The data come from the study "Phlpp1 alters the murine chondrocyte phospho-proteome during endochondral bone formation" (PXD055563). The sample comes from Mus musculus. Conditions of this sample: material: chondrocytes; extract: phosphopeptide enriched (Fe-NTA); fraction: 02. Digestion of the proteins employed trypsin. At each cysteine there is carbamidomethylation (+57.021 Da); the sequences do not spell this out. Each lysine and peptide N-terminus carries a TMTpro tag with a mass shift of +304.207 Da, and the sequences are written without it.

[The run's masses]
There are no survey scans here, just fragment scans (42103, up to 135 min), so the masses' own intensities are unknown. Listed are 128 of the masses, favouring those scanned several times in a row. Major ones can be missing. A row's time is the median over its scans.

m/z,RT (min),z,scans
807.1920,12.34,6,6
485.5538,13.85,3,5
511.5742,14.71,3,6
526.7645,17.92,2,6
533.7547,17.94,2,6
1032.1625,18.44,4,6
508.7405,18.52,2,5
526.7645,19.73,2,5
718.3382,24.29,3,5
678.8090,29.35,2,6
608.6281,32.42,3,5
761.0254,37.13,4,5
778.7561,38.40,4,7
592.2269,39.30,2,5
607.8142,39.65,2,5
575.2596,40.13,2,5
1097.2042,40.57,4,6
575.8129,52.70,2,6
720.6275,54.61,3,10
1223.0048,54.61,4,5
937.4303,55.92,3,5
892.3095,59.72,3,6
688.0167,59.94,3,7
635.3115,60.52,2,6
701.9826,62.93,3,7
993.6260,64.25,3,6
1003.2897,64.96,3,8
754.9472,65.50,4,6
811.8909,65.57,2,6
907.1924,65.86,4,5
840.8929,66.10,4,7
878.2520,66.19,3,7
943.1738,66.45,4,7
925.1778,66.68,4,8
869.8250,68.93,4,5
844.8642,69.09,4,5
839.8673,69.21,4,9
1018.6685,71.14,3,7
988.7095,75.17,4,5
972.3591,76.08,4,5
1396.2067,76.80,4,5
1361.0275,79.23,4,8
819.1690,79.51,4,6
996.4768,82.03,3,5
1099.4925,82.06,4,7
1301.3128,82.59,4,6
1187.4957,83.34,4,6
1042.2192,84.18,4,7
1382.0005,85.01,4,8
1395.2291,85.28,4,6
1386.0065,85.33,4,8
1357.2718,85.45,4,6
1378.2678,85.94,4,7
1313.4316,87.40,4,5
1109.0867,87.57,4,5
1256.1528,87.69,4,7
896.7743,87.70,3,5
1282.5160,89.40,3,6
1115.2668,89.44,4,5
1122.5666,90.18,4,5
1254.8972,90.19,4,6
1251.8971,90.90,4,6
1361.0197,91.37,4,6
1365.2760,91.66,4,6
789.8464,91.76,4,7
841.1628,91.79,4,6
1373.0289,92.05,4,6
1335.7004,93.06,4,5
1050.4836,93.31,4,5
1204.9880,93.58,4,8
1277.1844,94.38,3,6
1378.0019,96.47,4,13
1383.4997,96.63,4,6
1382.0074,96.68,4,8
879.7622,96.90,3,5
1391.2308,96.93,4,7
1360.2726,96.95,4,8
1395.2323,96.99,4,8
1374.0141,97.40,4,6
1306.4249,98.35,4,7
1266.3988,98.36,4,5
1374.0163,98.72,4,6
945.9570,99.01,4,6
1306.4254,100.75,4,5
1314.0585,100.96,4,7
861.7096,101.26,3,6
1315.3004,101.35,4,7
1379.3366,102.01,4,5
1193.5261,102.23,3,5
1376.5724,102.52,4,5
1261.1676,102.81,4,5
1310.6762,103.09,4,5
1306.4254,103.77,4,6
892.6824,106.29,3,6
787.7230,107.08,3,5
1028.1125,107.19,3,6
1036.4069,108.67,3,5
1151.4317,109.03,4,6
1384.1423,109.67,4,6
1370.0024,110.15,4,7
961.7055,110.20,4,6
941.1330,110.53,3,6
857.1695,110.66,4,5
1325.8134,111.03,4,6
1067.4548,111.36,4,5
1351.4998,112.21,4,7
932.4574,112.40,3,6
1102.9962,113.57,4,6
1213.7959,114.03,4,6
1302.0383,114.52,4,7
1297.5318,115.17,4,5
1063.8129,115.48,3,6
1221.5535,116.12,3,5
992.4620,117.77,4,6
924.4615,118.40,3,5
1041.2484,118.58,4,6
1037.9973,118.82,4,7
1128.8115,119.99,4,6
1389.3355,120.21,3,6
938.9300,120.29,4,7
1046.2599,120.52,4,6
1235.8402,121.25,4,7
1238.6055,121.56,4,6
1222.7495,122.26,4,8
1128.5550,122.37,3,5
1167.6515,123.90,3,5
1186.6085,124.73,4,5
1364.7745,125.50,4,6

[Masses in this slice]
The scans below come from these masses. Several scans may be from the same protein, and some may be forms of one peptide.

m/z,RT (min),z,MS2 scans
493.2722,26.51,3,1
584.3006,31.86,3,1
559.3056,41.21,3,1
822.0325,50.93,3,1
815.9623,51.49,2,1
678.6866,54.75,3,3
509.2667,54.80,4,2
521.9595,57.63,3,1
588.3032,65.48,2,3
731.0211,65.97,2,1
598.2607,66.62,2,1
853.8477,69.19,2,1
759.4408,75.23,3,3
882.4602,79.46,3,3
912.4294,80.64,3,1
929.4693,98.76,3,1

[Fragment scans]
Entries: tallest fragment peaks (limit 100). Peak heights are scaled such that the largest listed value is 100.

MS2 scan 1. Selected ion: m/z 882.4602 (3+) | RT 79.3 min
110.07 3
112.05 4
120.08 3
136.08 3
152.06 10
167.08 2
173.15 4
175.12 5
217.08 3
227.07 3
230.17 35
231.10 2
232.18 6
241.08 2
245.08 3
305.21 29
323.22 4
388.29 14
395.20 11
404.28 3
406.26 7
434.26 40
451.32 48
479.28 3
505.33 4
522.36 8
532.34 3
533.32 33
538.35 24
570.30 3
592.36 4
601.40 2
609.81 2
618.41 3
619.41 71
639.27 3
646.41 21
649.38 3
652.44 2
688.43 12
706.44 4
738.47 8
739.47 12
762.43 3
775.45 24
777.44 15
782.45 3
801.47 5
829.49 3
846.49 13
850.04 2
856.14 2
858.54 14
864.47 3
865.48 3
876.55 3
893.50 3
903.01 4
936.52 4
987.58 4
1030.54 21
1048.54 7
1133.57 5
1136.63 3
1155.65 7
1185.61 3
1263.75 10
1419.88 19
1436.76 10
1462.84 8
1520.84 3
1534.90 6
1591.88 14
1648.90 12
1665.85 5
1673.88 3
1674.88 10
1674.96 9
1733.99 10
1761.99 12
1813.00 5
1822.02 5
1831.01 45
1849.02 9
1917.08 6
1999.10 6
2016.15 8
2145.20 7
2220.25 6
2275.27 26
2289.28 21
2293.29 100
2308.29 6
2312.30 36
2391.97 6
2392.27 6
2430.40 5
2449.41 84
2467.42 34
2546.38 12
Call: EVIEAS[+79.9663]DKEGLS[+79.9663]PAK (prob. 99%)
From: Serine/threonine-protein kinase PRP4 homolog (Prp4k, Q61136)
What each peak is:
- y3+, 619.41
- y1+, 451.32
- b1+, 434.26
- b2+, 533.32
- whole tag, 305.21
- b4+, 775.45
- b3+, 646.41
- b7-H3PO4+, 1030.54
- y8-H3PO4+, 1419.88
- y6-H3PO4+, 858.54
- b9-H3PO4+, 1591.88
- b5+, 846.49
- b10-H3PO4+, 1648.90
- b11-H3PO4+, 1761.99
- y4-H3PO4+, 688.43
- b8-H3PO4+, 1462.84
- y2+, 522.36
- a1+, 406.26
- y9-H3PO4+, 1534.90
- a2+, 505.33
- y7-H3PO4+, 987.58
- a3+, 618.41
- y3-H2O+, 601.40

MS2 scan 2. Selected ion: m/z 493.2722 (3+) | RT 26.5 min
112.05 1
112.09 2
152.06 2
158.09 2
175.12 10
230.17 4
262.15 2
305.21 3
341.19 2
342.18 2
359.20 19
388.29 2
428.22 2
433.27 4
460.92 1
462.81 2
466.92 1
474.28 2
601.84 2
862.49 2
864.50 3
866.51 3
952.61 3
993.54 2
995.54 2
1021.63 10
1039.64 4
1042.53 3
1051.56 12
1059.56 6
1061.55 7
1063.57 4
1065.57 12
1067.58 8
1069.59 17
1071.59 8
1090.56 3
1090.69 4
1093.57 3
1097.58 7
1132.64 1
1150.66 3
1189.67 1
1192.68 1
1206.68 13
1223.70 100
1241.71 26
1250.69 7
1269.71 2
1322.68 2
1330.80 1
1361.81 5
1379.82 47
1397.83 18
Call: QSKS[+79.9663]PSR (prob. 90%)
From: Serine/threonine-protein kinase PRP4 homolog (Prp4k, Q61136)
What each peak is:
- y3+, 359.20
- b4-H3PO4+, 1021.63
- y1+, 175.12
- b1+, 433.27
- whole tag, 305.21
- b3+, 952.61
- y3-H2O+, 341.19
- y3-NH3+, 342.18
- y2+, 262.15
- y4-H3PO4+, 428.22
- y6-H3PO4++, 474.28
- y1-NH3+, 158.09
- imm(R-NH3), 112.09

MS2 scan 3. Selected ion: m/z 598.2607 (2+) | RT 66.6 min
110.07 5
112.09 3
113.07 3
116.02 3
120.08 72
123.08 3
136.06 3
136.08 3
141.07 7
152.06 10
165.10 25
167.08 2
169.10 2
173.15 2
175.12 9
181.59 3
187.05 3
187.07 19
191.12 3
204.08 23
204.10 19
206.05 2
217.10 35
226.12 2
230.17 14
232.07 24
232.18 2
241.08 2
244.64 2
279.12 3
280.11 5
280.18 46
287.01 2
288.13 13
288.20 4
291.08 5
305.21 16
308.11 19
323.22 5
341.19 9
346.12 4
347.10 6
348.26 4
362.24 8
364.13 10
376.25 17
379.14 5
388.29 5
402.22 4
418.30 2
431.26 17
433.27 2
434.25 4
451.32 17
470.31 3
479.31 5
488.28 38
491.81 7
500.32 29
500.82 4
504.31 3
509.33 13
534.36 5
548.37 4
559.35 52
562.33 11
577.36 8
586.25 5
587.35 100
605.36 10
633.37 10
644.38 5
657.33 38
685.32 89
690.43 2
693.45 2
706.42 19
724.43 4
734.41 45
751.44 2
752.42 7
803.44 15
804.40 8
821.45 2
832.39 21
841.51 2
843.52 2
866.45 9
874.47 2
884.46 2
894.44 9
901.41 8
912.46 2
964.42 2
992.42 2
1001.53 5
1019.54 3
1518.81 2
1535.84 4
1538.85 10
Call: GS[+79.9663]GVFCAN (prob. 99%)
From: Zinc finger transcription factor Trps1 (Trps1, Q925H1)
What each peak is:
- b4-H3PO4+, 587.35
- b4+, 685.32
- imm(F), 120.08
- b5-H3PO4+, 734.41
- b3-H3PO4+, 488.28
- a4+, 657.33
- b5+, 832.39
- y2+, 204.10
- y2-NH3+, 187.07
- b2-H3PO4+, 431.26
- whole tag, 305.21
- y3+, 364.13
- b6-H3PO4+, 894.44
- a5+, 804.40
- b1+, 362.24
- y3-NH3+, 347.10
- b3+, 586.25
- internal FCA, 379.14
- y3-H2O+, 346.12
- a6+, 964.42
- b6+, 992.42

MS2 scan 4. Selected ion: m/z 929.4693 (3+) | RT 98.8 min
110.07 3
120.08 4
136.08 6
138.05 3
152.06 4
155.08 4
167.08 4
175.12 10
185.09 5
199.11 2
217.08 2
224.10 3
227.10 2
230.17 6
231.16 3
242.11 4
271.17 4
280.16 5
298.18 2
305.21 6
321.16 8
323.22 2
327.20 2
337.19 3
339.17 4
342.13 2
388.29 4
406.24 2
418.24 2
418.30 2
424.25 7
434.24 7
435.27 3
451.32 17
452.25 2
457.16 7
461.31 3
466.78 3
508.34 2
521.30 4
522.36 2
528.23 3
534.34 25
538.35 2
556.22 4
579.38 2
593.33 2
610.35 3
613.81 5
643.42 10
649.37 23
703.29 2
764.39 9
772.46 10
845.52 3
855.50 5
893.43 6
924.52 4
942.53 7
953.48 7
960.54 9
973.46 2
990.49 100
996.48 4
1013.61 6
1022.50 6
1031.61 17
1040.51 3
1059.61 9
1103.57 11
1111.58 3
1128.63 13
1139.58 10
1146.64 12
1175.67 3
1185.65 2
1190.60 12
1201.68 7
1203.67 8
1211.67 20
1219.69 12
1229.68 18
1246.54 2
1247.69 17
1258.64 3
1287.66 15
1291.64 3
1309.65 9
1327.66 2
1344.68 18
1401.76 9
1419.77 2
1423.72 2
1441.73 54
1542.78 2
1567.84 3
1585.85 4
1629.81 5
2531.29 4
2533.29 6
Call: RIS[+79.9663]ETSVSTPGPSLPEDDVFLR (prob. 95%)
From: Protein Shroom1 (Shroom1, Q5SX79)
What each peak is:
- y8+, 990.49
- y13+, 1441.73
- y4+, 534.34
- y5+, 649.37
- y12+, 1344.68
- b9-H3PO4+, 1247.69
- y11+, 1287.66
- y10+, 1190.60
- b8-H3PO4+, 1146.64
- y9+, 1103.57
- y1+, 175.12
- b7-H2O+, 1139.58
- b3-H3PO4+, 643.42
- b4-H3PO4+, 772.46
- b6-H3PO4+, 960.54
- b7-H3PO4+, 1059.61
- y6+, 764.39
- b11-H3PO4+, 1401.76
- b5-H2O+, 953.48
- internal PEDD, 457.16
- y7+, 893.43
- whole tag, 305.21
- y15+, 1629.81
- internal PS, 185.09
- b8-H2O++, 613.81
- internal PSL-H2O, 280.16
- imm(F), 120.08
- internal PG, 155.08
- internal PS-H2O, 167.08
- internal PGPS, 339.17
- internal PEDDV, 556.22
- internal GPS, 242.11
- y2-NH3+, 271.17
- b13-H3PO4+, 1585.85
- b6-H2O+, 1040.51
- b1++, 231.16
- internal GPS-H2O, 224.10
- b1+, 461.31
- y3+, 435.27
- y13-H2O+, 1423.72
- internal PGPSL, 452.25
- y3-NH3+, 418.24
- b9-H2O+, 1327.66
- internal PED, 342.13
- internal PSL, 298.18
- internal TP, 199.11
- y8-NH3+, 973.46
- y14+, 1542.78
- internal PE, 227.10
- internal PEDDVF, 703.29

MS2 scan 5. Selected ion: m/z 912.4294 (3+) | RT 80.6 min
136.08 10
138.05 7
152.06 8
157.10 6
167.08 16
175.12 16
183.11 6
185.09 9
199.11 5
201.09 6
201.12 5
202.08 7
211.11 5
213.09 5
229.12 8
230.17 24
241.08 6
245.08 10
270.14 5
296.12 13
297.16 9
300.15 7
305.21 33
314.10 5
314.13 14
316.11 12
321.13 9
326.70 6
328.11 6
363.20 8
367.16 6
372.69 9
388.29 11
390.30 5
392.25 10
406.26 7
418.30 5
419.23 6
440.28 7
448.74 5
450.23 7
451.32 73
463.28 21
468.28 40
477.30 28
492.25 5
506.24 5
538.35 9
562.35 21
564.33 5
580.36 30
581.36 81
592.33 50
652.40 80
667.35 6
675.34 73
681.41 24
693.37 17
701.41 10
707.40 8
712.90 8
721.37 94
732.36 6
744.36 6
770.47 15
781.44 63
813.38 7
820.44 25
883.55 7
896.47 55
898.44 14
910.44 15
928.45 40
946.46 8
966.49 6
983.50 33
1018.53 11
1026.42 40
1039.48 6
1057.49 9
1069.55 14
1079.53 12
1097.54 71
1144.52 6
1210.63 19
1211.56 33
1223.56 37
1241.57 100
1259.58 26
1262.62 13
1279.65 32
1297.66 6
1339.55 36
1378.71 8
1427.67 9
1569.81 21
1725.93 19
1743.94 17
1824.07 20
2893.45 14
Call: YLAEDSNISVPSEPSS[+79.9663]PQSSTR (prob. 98%)
From: Serine/threonine-protein kinase PRP4 homolog (Prp4k, Q61136)
What each peak is:
- y12-H3PO4+, 1241.57
- b2+, 581.36
- b3+, 652.40
- y6+, 675.34
- b7+, 1097.54
- b4+, 781.44
- b5+, 896.47
- y9+, 1026.42
- b1+, 468.28
- y9-H3PO4+, 928.45
- y12+, 1339.55
- b6+, 983.50
- whole tag, 305.21
- b9-H2O+, 1279.65
- b8+, 1210.63
- y1+, 175.12
- internal PS-H2O, 167.08
- internal PSE, 314.13
- a7+, 1069.55
- internal PSE-H2O, 296.12
- internal AED, 316.11
- b7-H2O+, 1079.53
- imm(Y), 136.08
- internal ED, 245.08
- y14-H3PO4+, 1427.67
- internal PS, 185.09
- y10-H3PO4+, 1057.49
- y7-H3PO4++, 372.69
- y3+, 363.20
- b10-H2O+, 1378.71
- internal SN, 202.08
- y4+, 450.23
- a1+, 440.28
- b9+, 1297.66
- internal IS-H2O, 183.11
- y11-H3PO4+, 1144.52
- internal AE, 201.09
- y7-H3PO4+, 744.36
- internal PS-CO, 157.10
- internal IS, 201.12

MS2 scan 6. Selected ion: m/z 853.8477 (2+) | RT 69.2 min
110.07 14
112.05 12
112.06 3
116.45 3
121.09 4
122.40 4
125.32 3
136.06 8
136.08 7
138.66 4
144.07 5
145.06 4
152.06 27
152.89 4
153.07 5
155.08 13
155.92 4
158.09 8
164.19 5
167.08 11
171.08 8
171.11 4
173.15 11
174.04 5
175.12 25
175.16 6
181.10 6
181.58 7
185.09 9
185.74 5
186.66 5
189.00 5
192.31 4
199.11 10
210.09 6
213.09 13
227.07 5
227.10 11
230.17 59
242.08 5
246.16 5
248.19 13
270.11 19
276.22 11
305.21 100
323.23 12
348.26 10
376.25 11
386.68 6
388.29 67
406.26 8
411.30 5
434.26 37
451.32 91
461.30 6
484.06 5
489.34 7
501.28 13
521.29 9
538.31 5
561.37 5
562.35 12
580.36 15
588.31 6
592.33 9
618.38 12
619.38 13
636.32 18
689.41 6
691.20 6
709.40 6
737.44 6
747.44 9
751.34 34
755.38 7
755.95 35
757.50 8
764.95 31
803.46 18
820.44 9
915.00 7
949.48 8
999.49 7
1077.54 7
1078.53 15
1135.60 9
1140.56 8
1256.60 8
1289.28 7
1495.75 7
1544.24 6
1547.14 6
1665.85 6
Call: none found

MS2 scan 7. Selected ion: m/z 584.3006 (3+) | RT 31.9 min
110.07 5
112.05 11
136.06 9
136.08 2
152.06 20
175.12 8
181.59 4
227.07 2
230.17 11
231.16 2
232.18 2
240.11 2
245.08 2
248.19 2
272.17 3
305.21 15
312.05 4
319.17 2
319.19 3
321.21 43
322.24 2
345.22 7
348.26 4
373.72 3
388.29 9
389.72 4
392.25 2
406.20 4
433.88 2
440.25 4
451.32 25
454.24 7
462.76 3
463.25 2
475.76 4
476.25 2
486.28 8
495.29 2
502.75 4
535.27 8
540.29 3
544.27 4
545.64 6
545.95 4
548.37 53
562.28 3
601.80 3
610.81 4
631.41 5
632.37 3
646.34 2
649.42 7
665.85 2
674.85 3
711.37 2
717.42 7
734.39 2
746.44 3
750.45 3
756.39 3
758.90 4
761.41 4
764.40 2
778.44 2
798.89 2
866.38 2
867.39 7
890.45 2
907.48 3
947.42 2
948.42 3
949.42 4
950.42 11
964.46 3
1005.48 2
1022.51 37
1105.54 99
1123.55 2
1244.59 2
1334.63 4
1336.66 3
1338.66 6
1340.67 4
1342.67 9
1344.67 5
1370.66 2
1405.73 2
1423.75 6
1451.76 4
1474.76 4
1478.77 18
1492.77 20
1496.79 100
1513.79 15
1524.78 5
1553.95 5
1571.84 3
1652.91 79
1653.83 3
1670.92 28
Call: RTSEEDT[+79.9663]PK (prob. 99%)
From: Inhibitor of growth protein 5 (Ing5, Q9D8Y8)
What each peak is:
- b7-H3PO4+, 1105.54
- y2+, 548.37
- b6+, 1022.51
- y1+, 451.32
- whole tag, 305.21
- b5++, 454.24
- y3-H3PO4+, 631.41
- b4-NH3+, 761.41
- b4++, 389.72
- b6-H2O++, 502.75
- b8-H3PO4++, 601.80
- b3-NH3+, 632.37
- b5+, 907.48
- a4+, 750.45
- y4-H3PO4++, 373.72
- y4-H3PO4+, 746.44
- b4+, 778.44
- b5-NH3+, 890.45
- b1++, 231.16
- y3-H2O+, 711.37
- b6-NH3+, 1005.48

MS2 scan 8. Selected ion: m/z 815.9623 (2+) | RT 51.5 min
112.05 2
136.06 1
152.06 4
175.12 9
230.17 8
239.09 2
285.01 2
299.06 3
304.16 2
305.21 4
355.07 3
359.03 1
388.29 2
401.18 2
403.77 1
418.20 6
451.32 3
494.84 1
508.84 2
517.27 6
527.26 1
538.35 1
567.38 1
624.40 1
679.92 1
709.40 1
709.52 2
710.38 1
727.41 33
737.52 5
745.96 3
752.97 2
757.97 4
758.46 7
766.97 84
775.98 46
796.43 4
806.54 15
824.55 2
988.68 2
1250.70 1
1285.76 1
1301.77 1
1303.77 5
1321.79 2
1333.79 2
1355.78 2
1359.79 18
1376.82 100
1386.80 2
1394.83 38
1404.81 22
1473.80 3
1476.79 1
Call: KS[+79.9663]PIVNER (prob. 99%)
From: Serine/threonine-protein kinase PRP4 homolog (Prp4k, Q61136)
What each peak is:
- p-H3PO4++, 766.97
- y6+, 727.41
- b2-H3PO4+, 806.54
- y1+, 175.12
- y3+, 418.20
- y4+, 517.27
- b1+, 737.52
- y7-H3PO4+, 796.43
- whole tag, 305.21
- y3-NH3+, 401.18
- b4-H3PO4++, 508.84
- y2+, 304.16
- a1+, 709.52
- y6-NH3+, 710.38
- y6-H2O+, 709.40
- b7-H3PO4++, 679.92

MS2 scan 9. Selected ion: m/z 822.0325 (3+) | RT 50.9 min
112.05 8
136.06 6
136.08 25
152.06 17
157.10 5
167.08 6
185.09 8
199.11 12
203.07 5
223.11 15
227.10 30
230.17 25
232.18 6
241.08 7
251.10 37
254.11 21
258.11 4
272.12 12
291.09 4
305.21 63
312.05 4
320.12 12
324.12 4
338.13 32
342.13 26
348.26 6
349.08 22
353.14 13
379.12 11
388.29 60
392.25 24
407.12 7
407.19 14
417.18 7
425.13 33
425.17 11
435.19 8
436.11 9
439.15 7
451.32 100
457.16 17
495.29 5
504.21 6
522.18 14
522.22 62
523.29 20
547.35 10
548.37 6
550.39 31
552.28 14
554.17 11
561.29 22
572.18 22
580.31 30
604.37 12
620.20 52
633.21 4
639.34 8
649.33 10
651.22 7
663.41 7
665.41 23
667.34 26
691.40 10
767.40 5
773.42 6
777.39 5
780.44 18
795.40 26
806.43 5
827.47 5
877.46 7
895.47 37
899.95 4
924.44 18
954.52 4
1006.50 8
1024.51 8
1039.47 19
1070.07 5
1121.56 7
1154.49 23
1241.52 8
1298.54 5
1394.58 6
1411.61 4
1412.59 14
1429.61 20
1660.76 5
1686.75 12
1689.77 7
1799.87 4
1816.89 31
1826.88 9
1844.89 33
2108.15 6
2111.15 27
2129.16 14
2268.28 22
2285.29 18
Call: SMGSQEDDSGNKPSSYS[+79.9663] (prob. 55%); or SMGSQEDDSGNKPSS[+79.9663]YS (prob. 35%)
Localization is not certain.
From: COP9 signalosome complex subunit 3 (Cops3, O88543)
What each peak is under the best match:
- whole tag, 305.21
- y5-H3PO4+, 522.22
- y5+, 620.20
- y2-H3PO4+, 251.10
- b12+, 1844.89
- y3-H3PO4+, 338.13
- a12+, 1816.89
- b3+, 580.31
- b4+, 667.34
- b5+, 795.40
- imm(Y), 136.08
- b1+, 392.25
- b8+, 1154.49
- y2+, 349.08
- internal PSS-H2O, 254.11
- b2+, 523.29
- b7+, 1039.47
- b6+, 924.44
- b11+, 1412.59
- internal PSS, 272.12
- internal GNK, 604.37
- y4-H3PO4+, 425.17
- internal SGNK, 691.40
- b4-H2O+, 649.33
- y3+, 436.11
- b12-H2O+, 1826.88
- a4+, 639.34
- b9+, 1241.52
- internal PSSY, 435.19
- b11-H2O+, 1394.58
- b5-H2O+, 777.39
- b10+, 1298.54
- a2+, 495.29
- a5+, 767.40
- y6-H3PO4+, 954.52

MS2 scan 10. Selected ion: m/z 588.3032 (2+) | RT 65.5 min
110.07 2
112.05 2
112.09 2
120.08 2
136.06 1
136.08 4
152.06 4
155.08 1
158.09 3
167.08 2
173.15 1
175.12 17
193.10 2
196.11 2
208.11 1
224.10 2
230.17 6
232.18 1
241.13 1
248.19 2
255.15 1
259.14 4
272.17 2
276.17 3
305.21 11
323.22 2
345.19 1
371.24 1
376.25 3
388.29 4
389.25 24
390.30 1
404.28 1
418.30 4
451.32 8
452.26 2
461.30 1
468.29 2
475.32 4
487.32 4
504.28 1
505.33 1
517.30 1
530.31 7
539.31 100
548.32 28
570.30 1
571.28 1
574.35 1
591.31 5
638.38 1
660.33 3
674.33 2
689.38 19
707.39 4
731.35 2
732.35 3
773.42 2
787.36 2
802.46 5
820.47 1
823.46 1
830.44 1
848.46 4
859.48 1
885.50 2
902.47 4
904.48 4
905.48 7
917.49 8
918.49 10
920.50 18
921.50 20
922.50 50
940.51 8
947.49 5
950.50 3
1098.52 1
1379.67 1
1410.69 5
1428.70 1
Call: LS[+79.9663]SDLTR (prob. 75%); or LSS[+79.9663]DLTR (prob. 20%)
Localization is not certain.
From: E3 ubiquitin-protein ligase RBBP6 (Rbbp6, P97868)
What each peak is under the best match:
- p-H3PO4++, 539.31
- y3+, 389.25
- b4-H3PO4+, 689.38
- y1+, 175.12
- whole tag, 305.21
- y5+, 591.31
- b5-H3PO4+, 802.46
- b2-H3PO4+, 487.32
- y2-NH3+, 259.14
- b1+, 418.30
- y2+, 276.17
- y1-NH3+, 158.09
- y6-H3PO4+, 660.33
- b4+, 787.36
- imm(R-NH3), 112.09
- y4+, 504.28
- a1+, 390.30
- b3-H3PO4+, 574.35
- y3-H2O+, 371.24

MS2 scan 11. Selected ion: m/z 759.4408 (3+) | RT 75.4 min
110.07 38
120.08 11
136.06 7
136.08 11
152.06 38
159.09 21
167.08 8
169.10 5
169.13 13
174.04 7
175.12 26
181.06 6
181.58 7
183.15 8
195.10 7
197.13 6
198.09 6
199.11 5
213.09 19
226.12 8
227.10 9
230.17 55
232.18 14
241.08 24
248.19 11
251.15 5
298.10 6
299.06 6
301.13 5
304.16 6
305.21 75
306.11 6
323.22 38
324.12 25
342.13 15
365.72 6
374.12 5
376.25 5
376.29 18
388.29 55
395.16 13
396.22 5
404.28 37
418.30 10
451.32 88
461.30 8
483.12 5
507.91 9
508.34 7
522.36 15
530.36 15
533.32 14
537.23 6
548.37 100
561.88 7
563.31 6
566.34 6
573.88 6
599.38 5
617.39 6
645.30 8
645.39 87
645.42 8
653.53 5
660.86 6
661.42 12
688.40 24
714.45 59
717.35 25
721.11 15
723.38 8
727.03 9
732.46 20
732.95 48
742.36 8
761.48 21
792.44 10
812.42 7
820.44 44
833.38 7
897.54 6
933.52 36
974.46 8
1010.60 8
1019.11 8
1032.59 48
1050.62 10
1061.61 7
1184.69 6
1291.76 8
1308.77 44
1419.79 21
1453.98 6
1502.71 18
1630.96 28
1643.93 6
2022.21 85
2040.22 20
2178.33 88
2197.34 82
Call: VEGTEIVKPS[+79.9663]PK (prob. 99%)
From: E3 ubiquitin-protein ligase RBBP6 (Rbbp6, P97868)
What each peak is:
- y2+, 548.37
- y1+, 451.32
- whole tag, 305.21
- y4-H3PO4+, 714.45
- b8++, 732.95
- b7+, 1032.59
- b5+, 820.44
- b1+, 404.28
- b6+, 933.52
- b10-H3PO4+, 1630.96
- a1+, 376.29
- y2-H2O+, 530.36
- b2+, 533.32
- a5+, 792.44
- y4+, 812.42
- y5-H3PO4++, 573.88
- y3-H3PO4+, 617.39

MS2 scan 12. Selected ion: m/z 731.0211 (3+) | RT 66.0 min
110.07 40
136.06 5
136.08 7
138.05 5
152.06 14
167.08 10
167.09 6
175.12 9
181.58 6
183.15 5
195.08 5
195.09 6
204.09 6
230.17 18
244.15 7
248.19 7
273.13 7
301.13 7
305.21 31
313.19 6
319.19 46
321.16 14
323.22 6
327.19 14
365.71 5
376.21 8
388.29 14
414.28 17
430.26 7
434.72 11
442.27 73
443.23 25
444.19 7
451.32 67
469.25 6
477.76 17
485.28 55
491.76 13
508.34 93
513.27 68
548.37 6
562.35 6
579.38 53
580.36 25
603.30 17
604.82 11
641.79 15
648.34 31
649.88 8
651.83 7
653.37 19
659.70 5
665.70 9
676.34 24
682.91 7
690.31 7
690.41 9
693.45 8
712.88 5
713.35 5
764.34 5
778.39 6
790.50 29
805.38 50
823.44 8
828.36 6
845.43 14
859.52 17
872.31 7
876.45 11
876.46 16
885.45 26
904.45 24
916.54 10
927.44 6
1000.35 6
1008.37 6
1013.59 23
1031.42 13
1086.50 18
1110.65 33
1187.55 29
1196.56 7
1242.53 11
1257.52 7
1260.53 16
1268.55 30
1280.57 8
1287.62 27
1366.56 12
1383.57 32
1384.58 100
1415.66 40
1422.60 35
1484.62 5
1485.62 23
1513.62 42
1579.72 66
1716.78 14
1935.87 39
Call: HPNYS[+79.9663]PPGS[+79.9663]PIEK (prob. 99%)
From: Zinc finger transcription factor Trps1 (Trps1, Q925H1)
What each peak is:
- b1+, 442.27
- y1+, 451.32
- imm(H), 110.07
- y8-H3PO4+, 1110.65
- whole tag, 305.21
- y4+, 790.50
- b5-H3PO4+, 885.45
- y2+, 580.36
- b5-H3PO4++, 443.23
- y7-H3PO4+, 1013.59
- b3+, 653.37
- a1+, 414.28
- y5-H3PO4+, 859.52
- b3++, 327.19
- b6-H3PO4++, 491.76
- y8++, 604.82
- y6-H3PO4+, 916.54
- y3+, 693.45
- y5-H3PO4++, 430.26
- imm(Y), 136.08
- y2-H2O+, 562.35

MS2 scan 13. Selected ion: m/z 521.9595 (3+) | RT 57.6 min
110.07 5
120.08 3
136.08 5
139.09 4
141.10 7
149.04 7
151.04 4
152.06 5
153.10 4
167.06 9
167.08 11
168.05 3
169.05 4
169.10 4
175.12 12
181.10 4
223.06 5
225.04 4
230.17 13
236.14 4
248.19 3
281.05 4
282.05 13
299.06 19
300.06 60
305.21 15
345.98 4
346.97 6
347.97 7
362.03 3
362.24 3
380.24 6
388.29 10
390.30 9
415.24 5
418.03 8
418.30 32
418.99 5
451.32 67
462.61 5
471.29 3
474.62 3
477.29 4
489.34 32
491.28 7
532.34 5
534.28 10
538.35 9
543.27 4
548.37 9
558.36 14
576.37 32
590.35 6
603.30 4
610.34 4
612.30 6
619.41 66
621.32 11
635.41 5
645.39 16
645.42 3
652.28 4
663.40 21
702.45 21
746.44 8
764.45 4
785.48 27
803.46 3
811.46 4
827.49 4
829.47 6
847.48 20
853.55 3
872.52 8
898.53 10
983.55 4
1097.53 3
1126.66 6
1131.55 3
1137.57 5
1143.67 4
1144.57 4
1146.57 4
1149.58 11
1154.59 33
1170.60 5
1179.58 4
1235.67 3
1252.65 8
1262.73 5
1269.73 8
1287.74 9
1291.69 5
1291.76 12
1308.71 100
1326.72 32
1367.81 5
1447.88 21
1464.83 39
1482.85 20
Call: IASSTT[+79.9663]PAK (prob. 99%)
From: E3 ubiquitin-protein ligase RBBP6 (Rbbp6, P97868)
What each peak is:
- y1+, 451.32
- y3+, 619.41
- b3+, 576.37
- b1+, 418.30
- b2+, 489.34
- b4+, 663.40
- y4-H3PO4+, 702.45
- b6-H3PO4+, 847.48
- b4-H2O+, 645.39
- whole tag, 305.21
- b3-H2O+, 558.36
- a1+, 390.30
- a3+, 548.37
- b5-H2O+, 746.44
- a4+, 635.41
- b5+, 764.45
- y8+, 1146.57

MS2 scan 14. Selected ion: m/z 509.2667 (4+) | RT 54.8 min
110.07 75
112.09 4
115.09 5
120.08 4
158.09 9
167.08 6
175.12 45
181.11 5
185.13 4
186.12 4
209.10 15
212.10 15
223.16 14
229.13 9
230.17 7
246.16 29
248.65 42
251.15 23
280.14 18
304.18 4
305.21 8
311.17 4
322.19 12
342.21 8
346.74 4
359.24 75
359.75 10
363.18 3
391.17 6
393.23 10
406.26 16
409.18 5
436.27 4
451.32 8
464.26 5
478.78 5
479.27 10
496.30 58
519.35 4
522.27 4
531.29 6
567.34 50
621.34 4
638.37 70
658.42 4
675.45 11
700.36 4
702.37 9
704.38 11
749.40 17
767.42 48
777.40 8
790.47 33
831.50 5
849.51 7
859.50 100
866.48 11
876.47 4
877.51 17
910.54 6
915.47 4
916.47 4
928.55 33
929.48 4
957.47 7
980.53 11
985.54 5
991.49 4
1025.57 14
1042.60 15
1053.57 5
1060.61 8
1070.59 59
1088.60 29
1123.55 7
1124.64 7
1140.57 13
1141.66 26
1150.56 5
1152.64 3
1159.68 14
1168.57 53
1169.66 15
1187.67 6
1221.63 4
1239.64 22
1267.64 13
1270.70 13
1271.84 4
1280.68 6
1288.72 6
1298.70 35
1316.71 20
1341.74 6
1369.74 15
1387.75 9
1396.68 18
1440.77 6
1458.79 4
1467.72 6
Call: TLRDS[+79.9663]PNVEAAHLAR (prob. 99%)
From: Zinc finger transcription factor Trps1 (Trps1, Q925H1)
What each peak is:
- b5-H3PO4+, 859.50
- y3+, 359.24
- imm(H), 110.07
- y6+, 638.37
- b7-H3PO4+, 1070.59
- y4+, 496.30
- b7+, 1168.57
- y5+, 567.34
- y7+, 767.42
- y1+, 175.12
- y4++, 248.65
- b9-H3PO4+, 1298.70
- b4+, 790.47
- y2+, 246.16
- internal HL, 251.15
- a8+, 1239.64
- b9+, 1396.68
- internal AAH, 280.14
- y7-H2O+, 749.40
- b1+, 406.26
- internal AH, 209.10
- internal PN, 212.10
- b8-H3PO4+, 1169.66
- b10-H3PO4+, 1369.74
- internal HL-CO, 223.16
- a7+, 1140.57
- b8+, 1267.64
- internal AHL, 322.19
- y8+, 866.48
- b3+, 675.45
- y9+, 980.53
- y4-NH3+, 479.27
- internal AAHL, 393.23
- y2-NH3+, 229.13
- y1-NH3+, 158.09
- whole tag, 305.21
- y3-NH3+, 342.21
- b5+, 957.47
- b11-H3PO4+, 1440.77
- b10+, 1467.72
- b7-H2O+, 1150.56
- internal EAAH, 409.18
- b6-H3PO4++, 478.78
- internal AH-CO, 181.11
- a5+, 929.48
- internal LA, 185.13
- b2+, 519.35
- imm(R-NH3), 112.09
- y6-NH3+, 621.34
- internal PNV, 311.17
- b3-NH3+, 658.42

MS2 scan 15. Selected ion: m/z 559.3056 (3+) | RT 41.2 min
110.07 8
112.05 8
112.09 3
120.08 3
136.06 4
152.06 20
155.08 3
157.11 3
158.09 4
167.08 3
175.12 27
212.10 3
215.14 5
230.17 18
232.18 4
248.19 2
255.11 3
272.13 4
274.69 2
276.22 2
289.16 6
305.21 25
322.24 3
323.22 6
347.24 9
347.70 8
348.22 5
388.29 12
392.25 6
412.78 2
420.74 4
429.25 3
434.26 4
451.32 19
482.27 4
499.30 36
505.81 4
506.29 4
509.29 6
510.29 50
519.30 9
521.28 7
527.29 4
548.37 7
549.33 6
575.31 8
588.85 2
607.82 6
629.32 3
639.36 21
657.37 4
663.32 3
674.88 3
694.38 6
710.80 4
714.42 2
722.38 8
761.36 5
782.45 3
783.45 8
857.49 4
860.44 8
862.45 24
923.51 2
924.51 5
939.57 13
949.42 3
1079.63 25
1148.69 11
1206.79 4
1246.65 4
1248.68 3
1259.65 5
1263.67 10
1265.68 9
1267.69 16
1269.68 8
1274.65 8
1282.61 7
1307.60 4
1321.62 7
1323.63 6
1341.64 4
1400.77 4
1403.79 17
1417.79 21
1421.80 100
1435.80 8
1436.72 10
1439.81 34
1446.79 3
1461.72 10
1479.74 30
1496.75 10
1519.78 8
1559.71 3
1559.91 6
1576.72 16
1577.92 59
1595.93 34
Call: SKDAS[+79.9663]PINR (prob. 99%)
From: Serine/threonine-protein kinase PRP4 homolog (Prp4k, Q61136)
What each peak is:
- y4+, 499.30
- y1+, 175.12
- whole tag, 305.21
- b5-H3PO4+, 1079.63
- y6-H3PO4+, 639.36
- b3+, 939.57
- b6+, 1274.65
- b1+, 392.25
- y2+, 289.16
- y2-NH3+, 272.13
- y1-NH3+, 158.09
- y4-NH3+, 482.27
- b4++, 505.81
- imm(R-NH3), 112.09
- b6-NH3++, 629.32
- y1-H2O+, 157.11
- b6-H3PO4++, 588.85
- b2++, 412.78

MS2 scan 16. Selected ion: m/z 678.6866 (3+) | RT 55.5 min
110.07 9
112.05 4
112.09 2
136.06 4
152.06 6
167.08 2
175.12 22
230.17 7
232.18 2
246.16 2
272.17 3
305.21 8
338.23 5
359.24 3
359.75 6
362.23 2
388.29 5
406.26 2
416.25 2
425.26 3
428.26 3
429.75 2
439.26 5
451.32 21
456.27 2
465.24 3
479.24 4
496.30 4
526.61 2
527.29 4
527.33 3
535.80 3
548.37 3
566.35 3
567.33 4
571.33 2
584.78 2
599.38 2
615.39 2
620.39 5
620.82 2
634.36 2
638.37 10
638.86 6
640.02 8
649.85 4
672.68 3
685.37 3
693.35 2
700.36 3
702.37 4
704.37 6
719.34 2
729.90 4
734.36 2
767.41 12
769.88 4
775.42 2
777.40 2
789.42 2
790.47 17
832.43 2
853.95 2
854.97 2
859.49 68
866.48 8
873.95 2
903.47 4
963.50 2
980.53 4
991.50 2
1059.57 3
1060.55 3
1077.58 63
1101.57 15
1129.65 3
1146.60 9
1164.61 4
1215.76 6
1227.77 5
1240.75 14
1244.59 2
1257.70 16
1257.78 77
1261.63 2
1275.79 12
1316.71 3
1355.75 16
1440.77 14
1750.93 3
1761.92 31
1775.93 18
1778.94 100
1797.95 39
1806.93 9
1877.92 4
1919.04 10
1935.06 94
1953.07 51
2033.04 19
Same neutral mass as scan 14, in a different charge state. The peaks in common include scan 14's y2+, y3+, y4+, y5+, y6+, y7+, y8+ and y9+.
Call: TLRDS[+79.9663]PNVEAAHLAR (prob. 99%)
From: Zinc finger transcription factor Trps1 (Trps1, Q925H1)
What each peak is:
- b5-H3PO4+, 859.49
- y10+, 1077.58
- y1+, 175.12
- b4+, 790.47
- b11-H3PO4+, 1440.77
- y7+, 767.41
- y6+, 638.37
- imm(H), 110.07
- y11-H3PO4+, 1146.60
- y8+, 866.48
- whole tag, 305.21
- b3++, 338.23
- b11++, 769.88
- b5++, 479.24
- y5+, 567.33
- y4+, 496.30
- y9+, 980.53
- b9-H3PO4++, 649.85
- b10-H3PO4++, 685.37
- p-H2O+++, 672.68
- y3+, 359.24
- b7-H3PO4++, 535.80
- y10-H2O+, 1059.57
- y10-NH3+, 1060.55
- y2+, 246.16
- b1+, 406.26
- b12-H3PO4++, 789.42
- y11+, 1244.59
- y12-H3PO4+, 1261.63
- b10++, 734.36
- b7++, 584.78
- y9-NH3+, 963.50
- imm(R-NH3), 112.09

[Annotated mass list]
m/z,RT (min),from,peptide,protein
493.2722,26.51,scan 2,QSKS[+79.9663]PSR,Prp4k
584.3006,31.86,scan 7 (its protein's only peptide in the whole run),RTSEEDT[+79.9663]PK,Ing5 (rests on one peptide)
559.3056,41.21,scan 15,SKDAS[+79.9663]PINR,Prp4k
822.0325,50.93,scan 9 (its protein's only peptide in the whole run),SMGSQEDDSGNKPSSYS[+79.9663] (site uncertain),Cops3 (rests on one peptide)
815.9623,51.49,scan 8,KS[+79.9663]PIVNER,Prp4k
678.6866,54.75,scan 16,TLRDS[+79.9663]PNVEAAHLAR,Trps1
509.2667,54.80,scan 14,TLRDS[+79.9663]PNVEAAHLAR,Trps1
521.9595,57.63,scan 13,IASSTT[+79.9663]PAK,Rbbp6
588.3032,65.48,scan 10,LS[+79.9663]SDLTR (site uncertain),Rbbp6
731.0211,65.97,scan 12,HPNYS[+79.9663]PPGS[+79.9663]PIEK,Trps1
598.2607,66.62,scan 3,GS[+79.9663]GVFCAN,Trps1
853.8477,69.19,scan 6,unknown,-
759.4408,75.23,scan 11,VEGTEIVKPS[+79.9663]PK,Rbbp6
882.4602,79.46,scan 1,EVIEAS[+79.9663]DKEGLS[+79.9663]PAK,Prp4k
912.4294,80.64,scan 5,YLAEDSNISVPSEPSS[+79.9663]PQSSTR,Prp4k
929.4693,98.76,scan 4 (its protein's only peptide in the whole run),RIS[+79.9663]ETSVSTPGPSLPEDDVFLR,Shroom1 (rests on one peptide)

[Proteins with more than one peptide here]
- Scans 1, 2, 5, 8 and 15: 5 peptides of Serine/threonine-protein kinase PRP4 homolog (Prp4k, Q61136). These scans cover residues 83-97, 277-284, 378-384, 427-435 and 554-575 of its 1007 residues.
- Scans 3, 12, 14 and 16: 3 peptides of Zinc finger transcription factor Trps1 (Trps1, Q925H1). These scans cover residues 826-840, 891-898 and 1077-1089 of its 1281 residues.
- Scans 10, 11 and 13: 3 peptides of E3 ubiquitin-protein ligase RBBP6 (Rbbp6, P97868). These scans cover residues 1170-1181, 1200-1208 and 1624-1630 of its 1790 residues.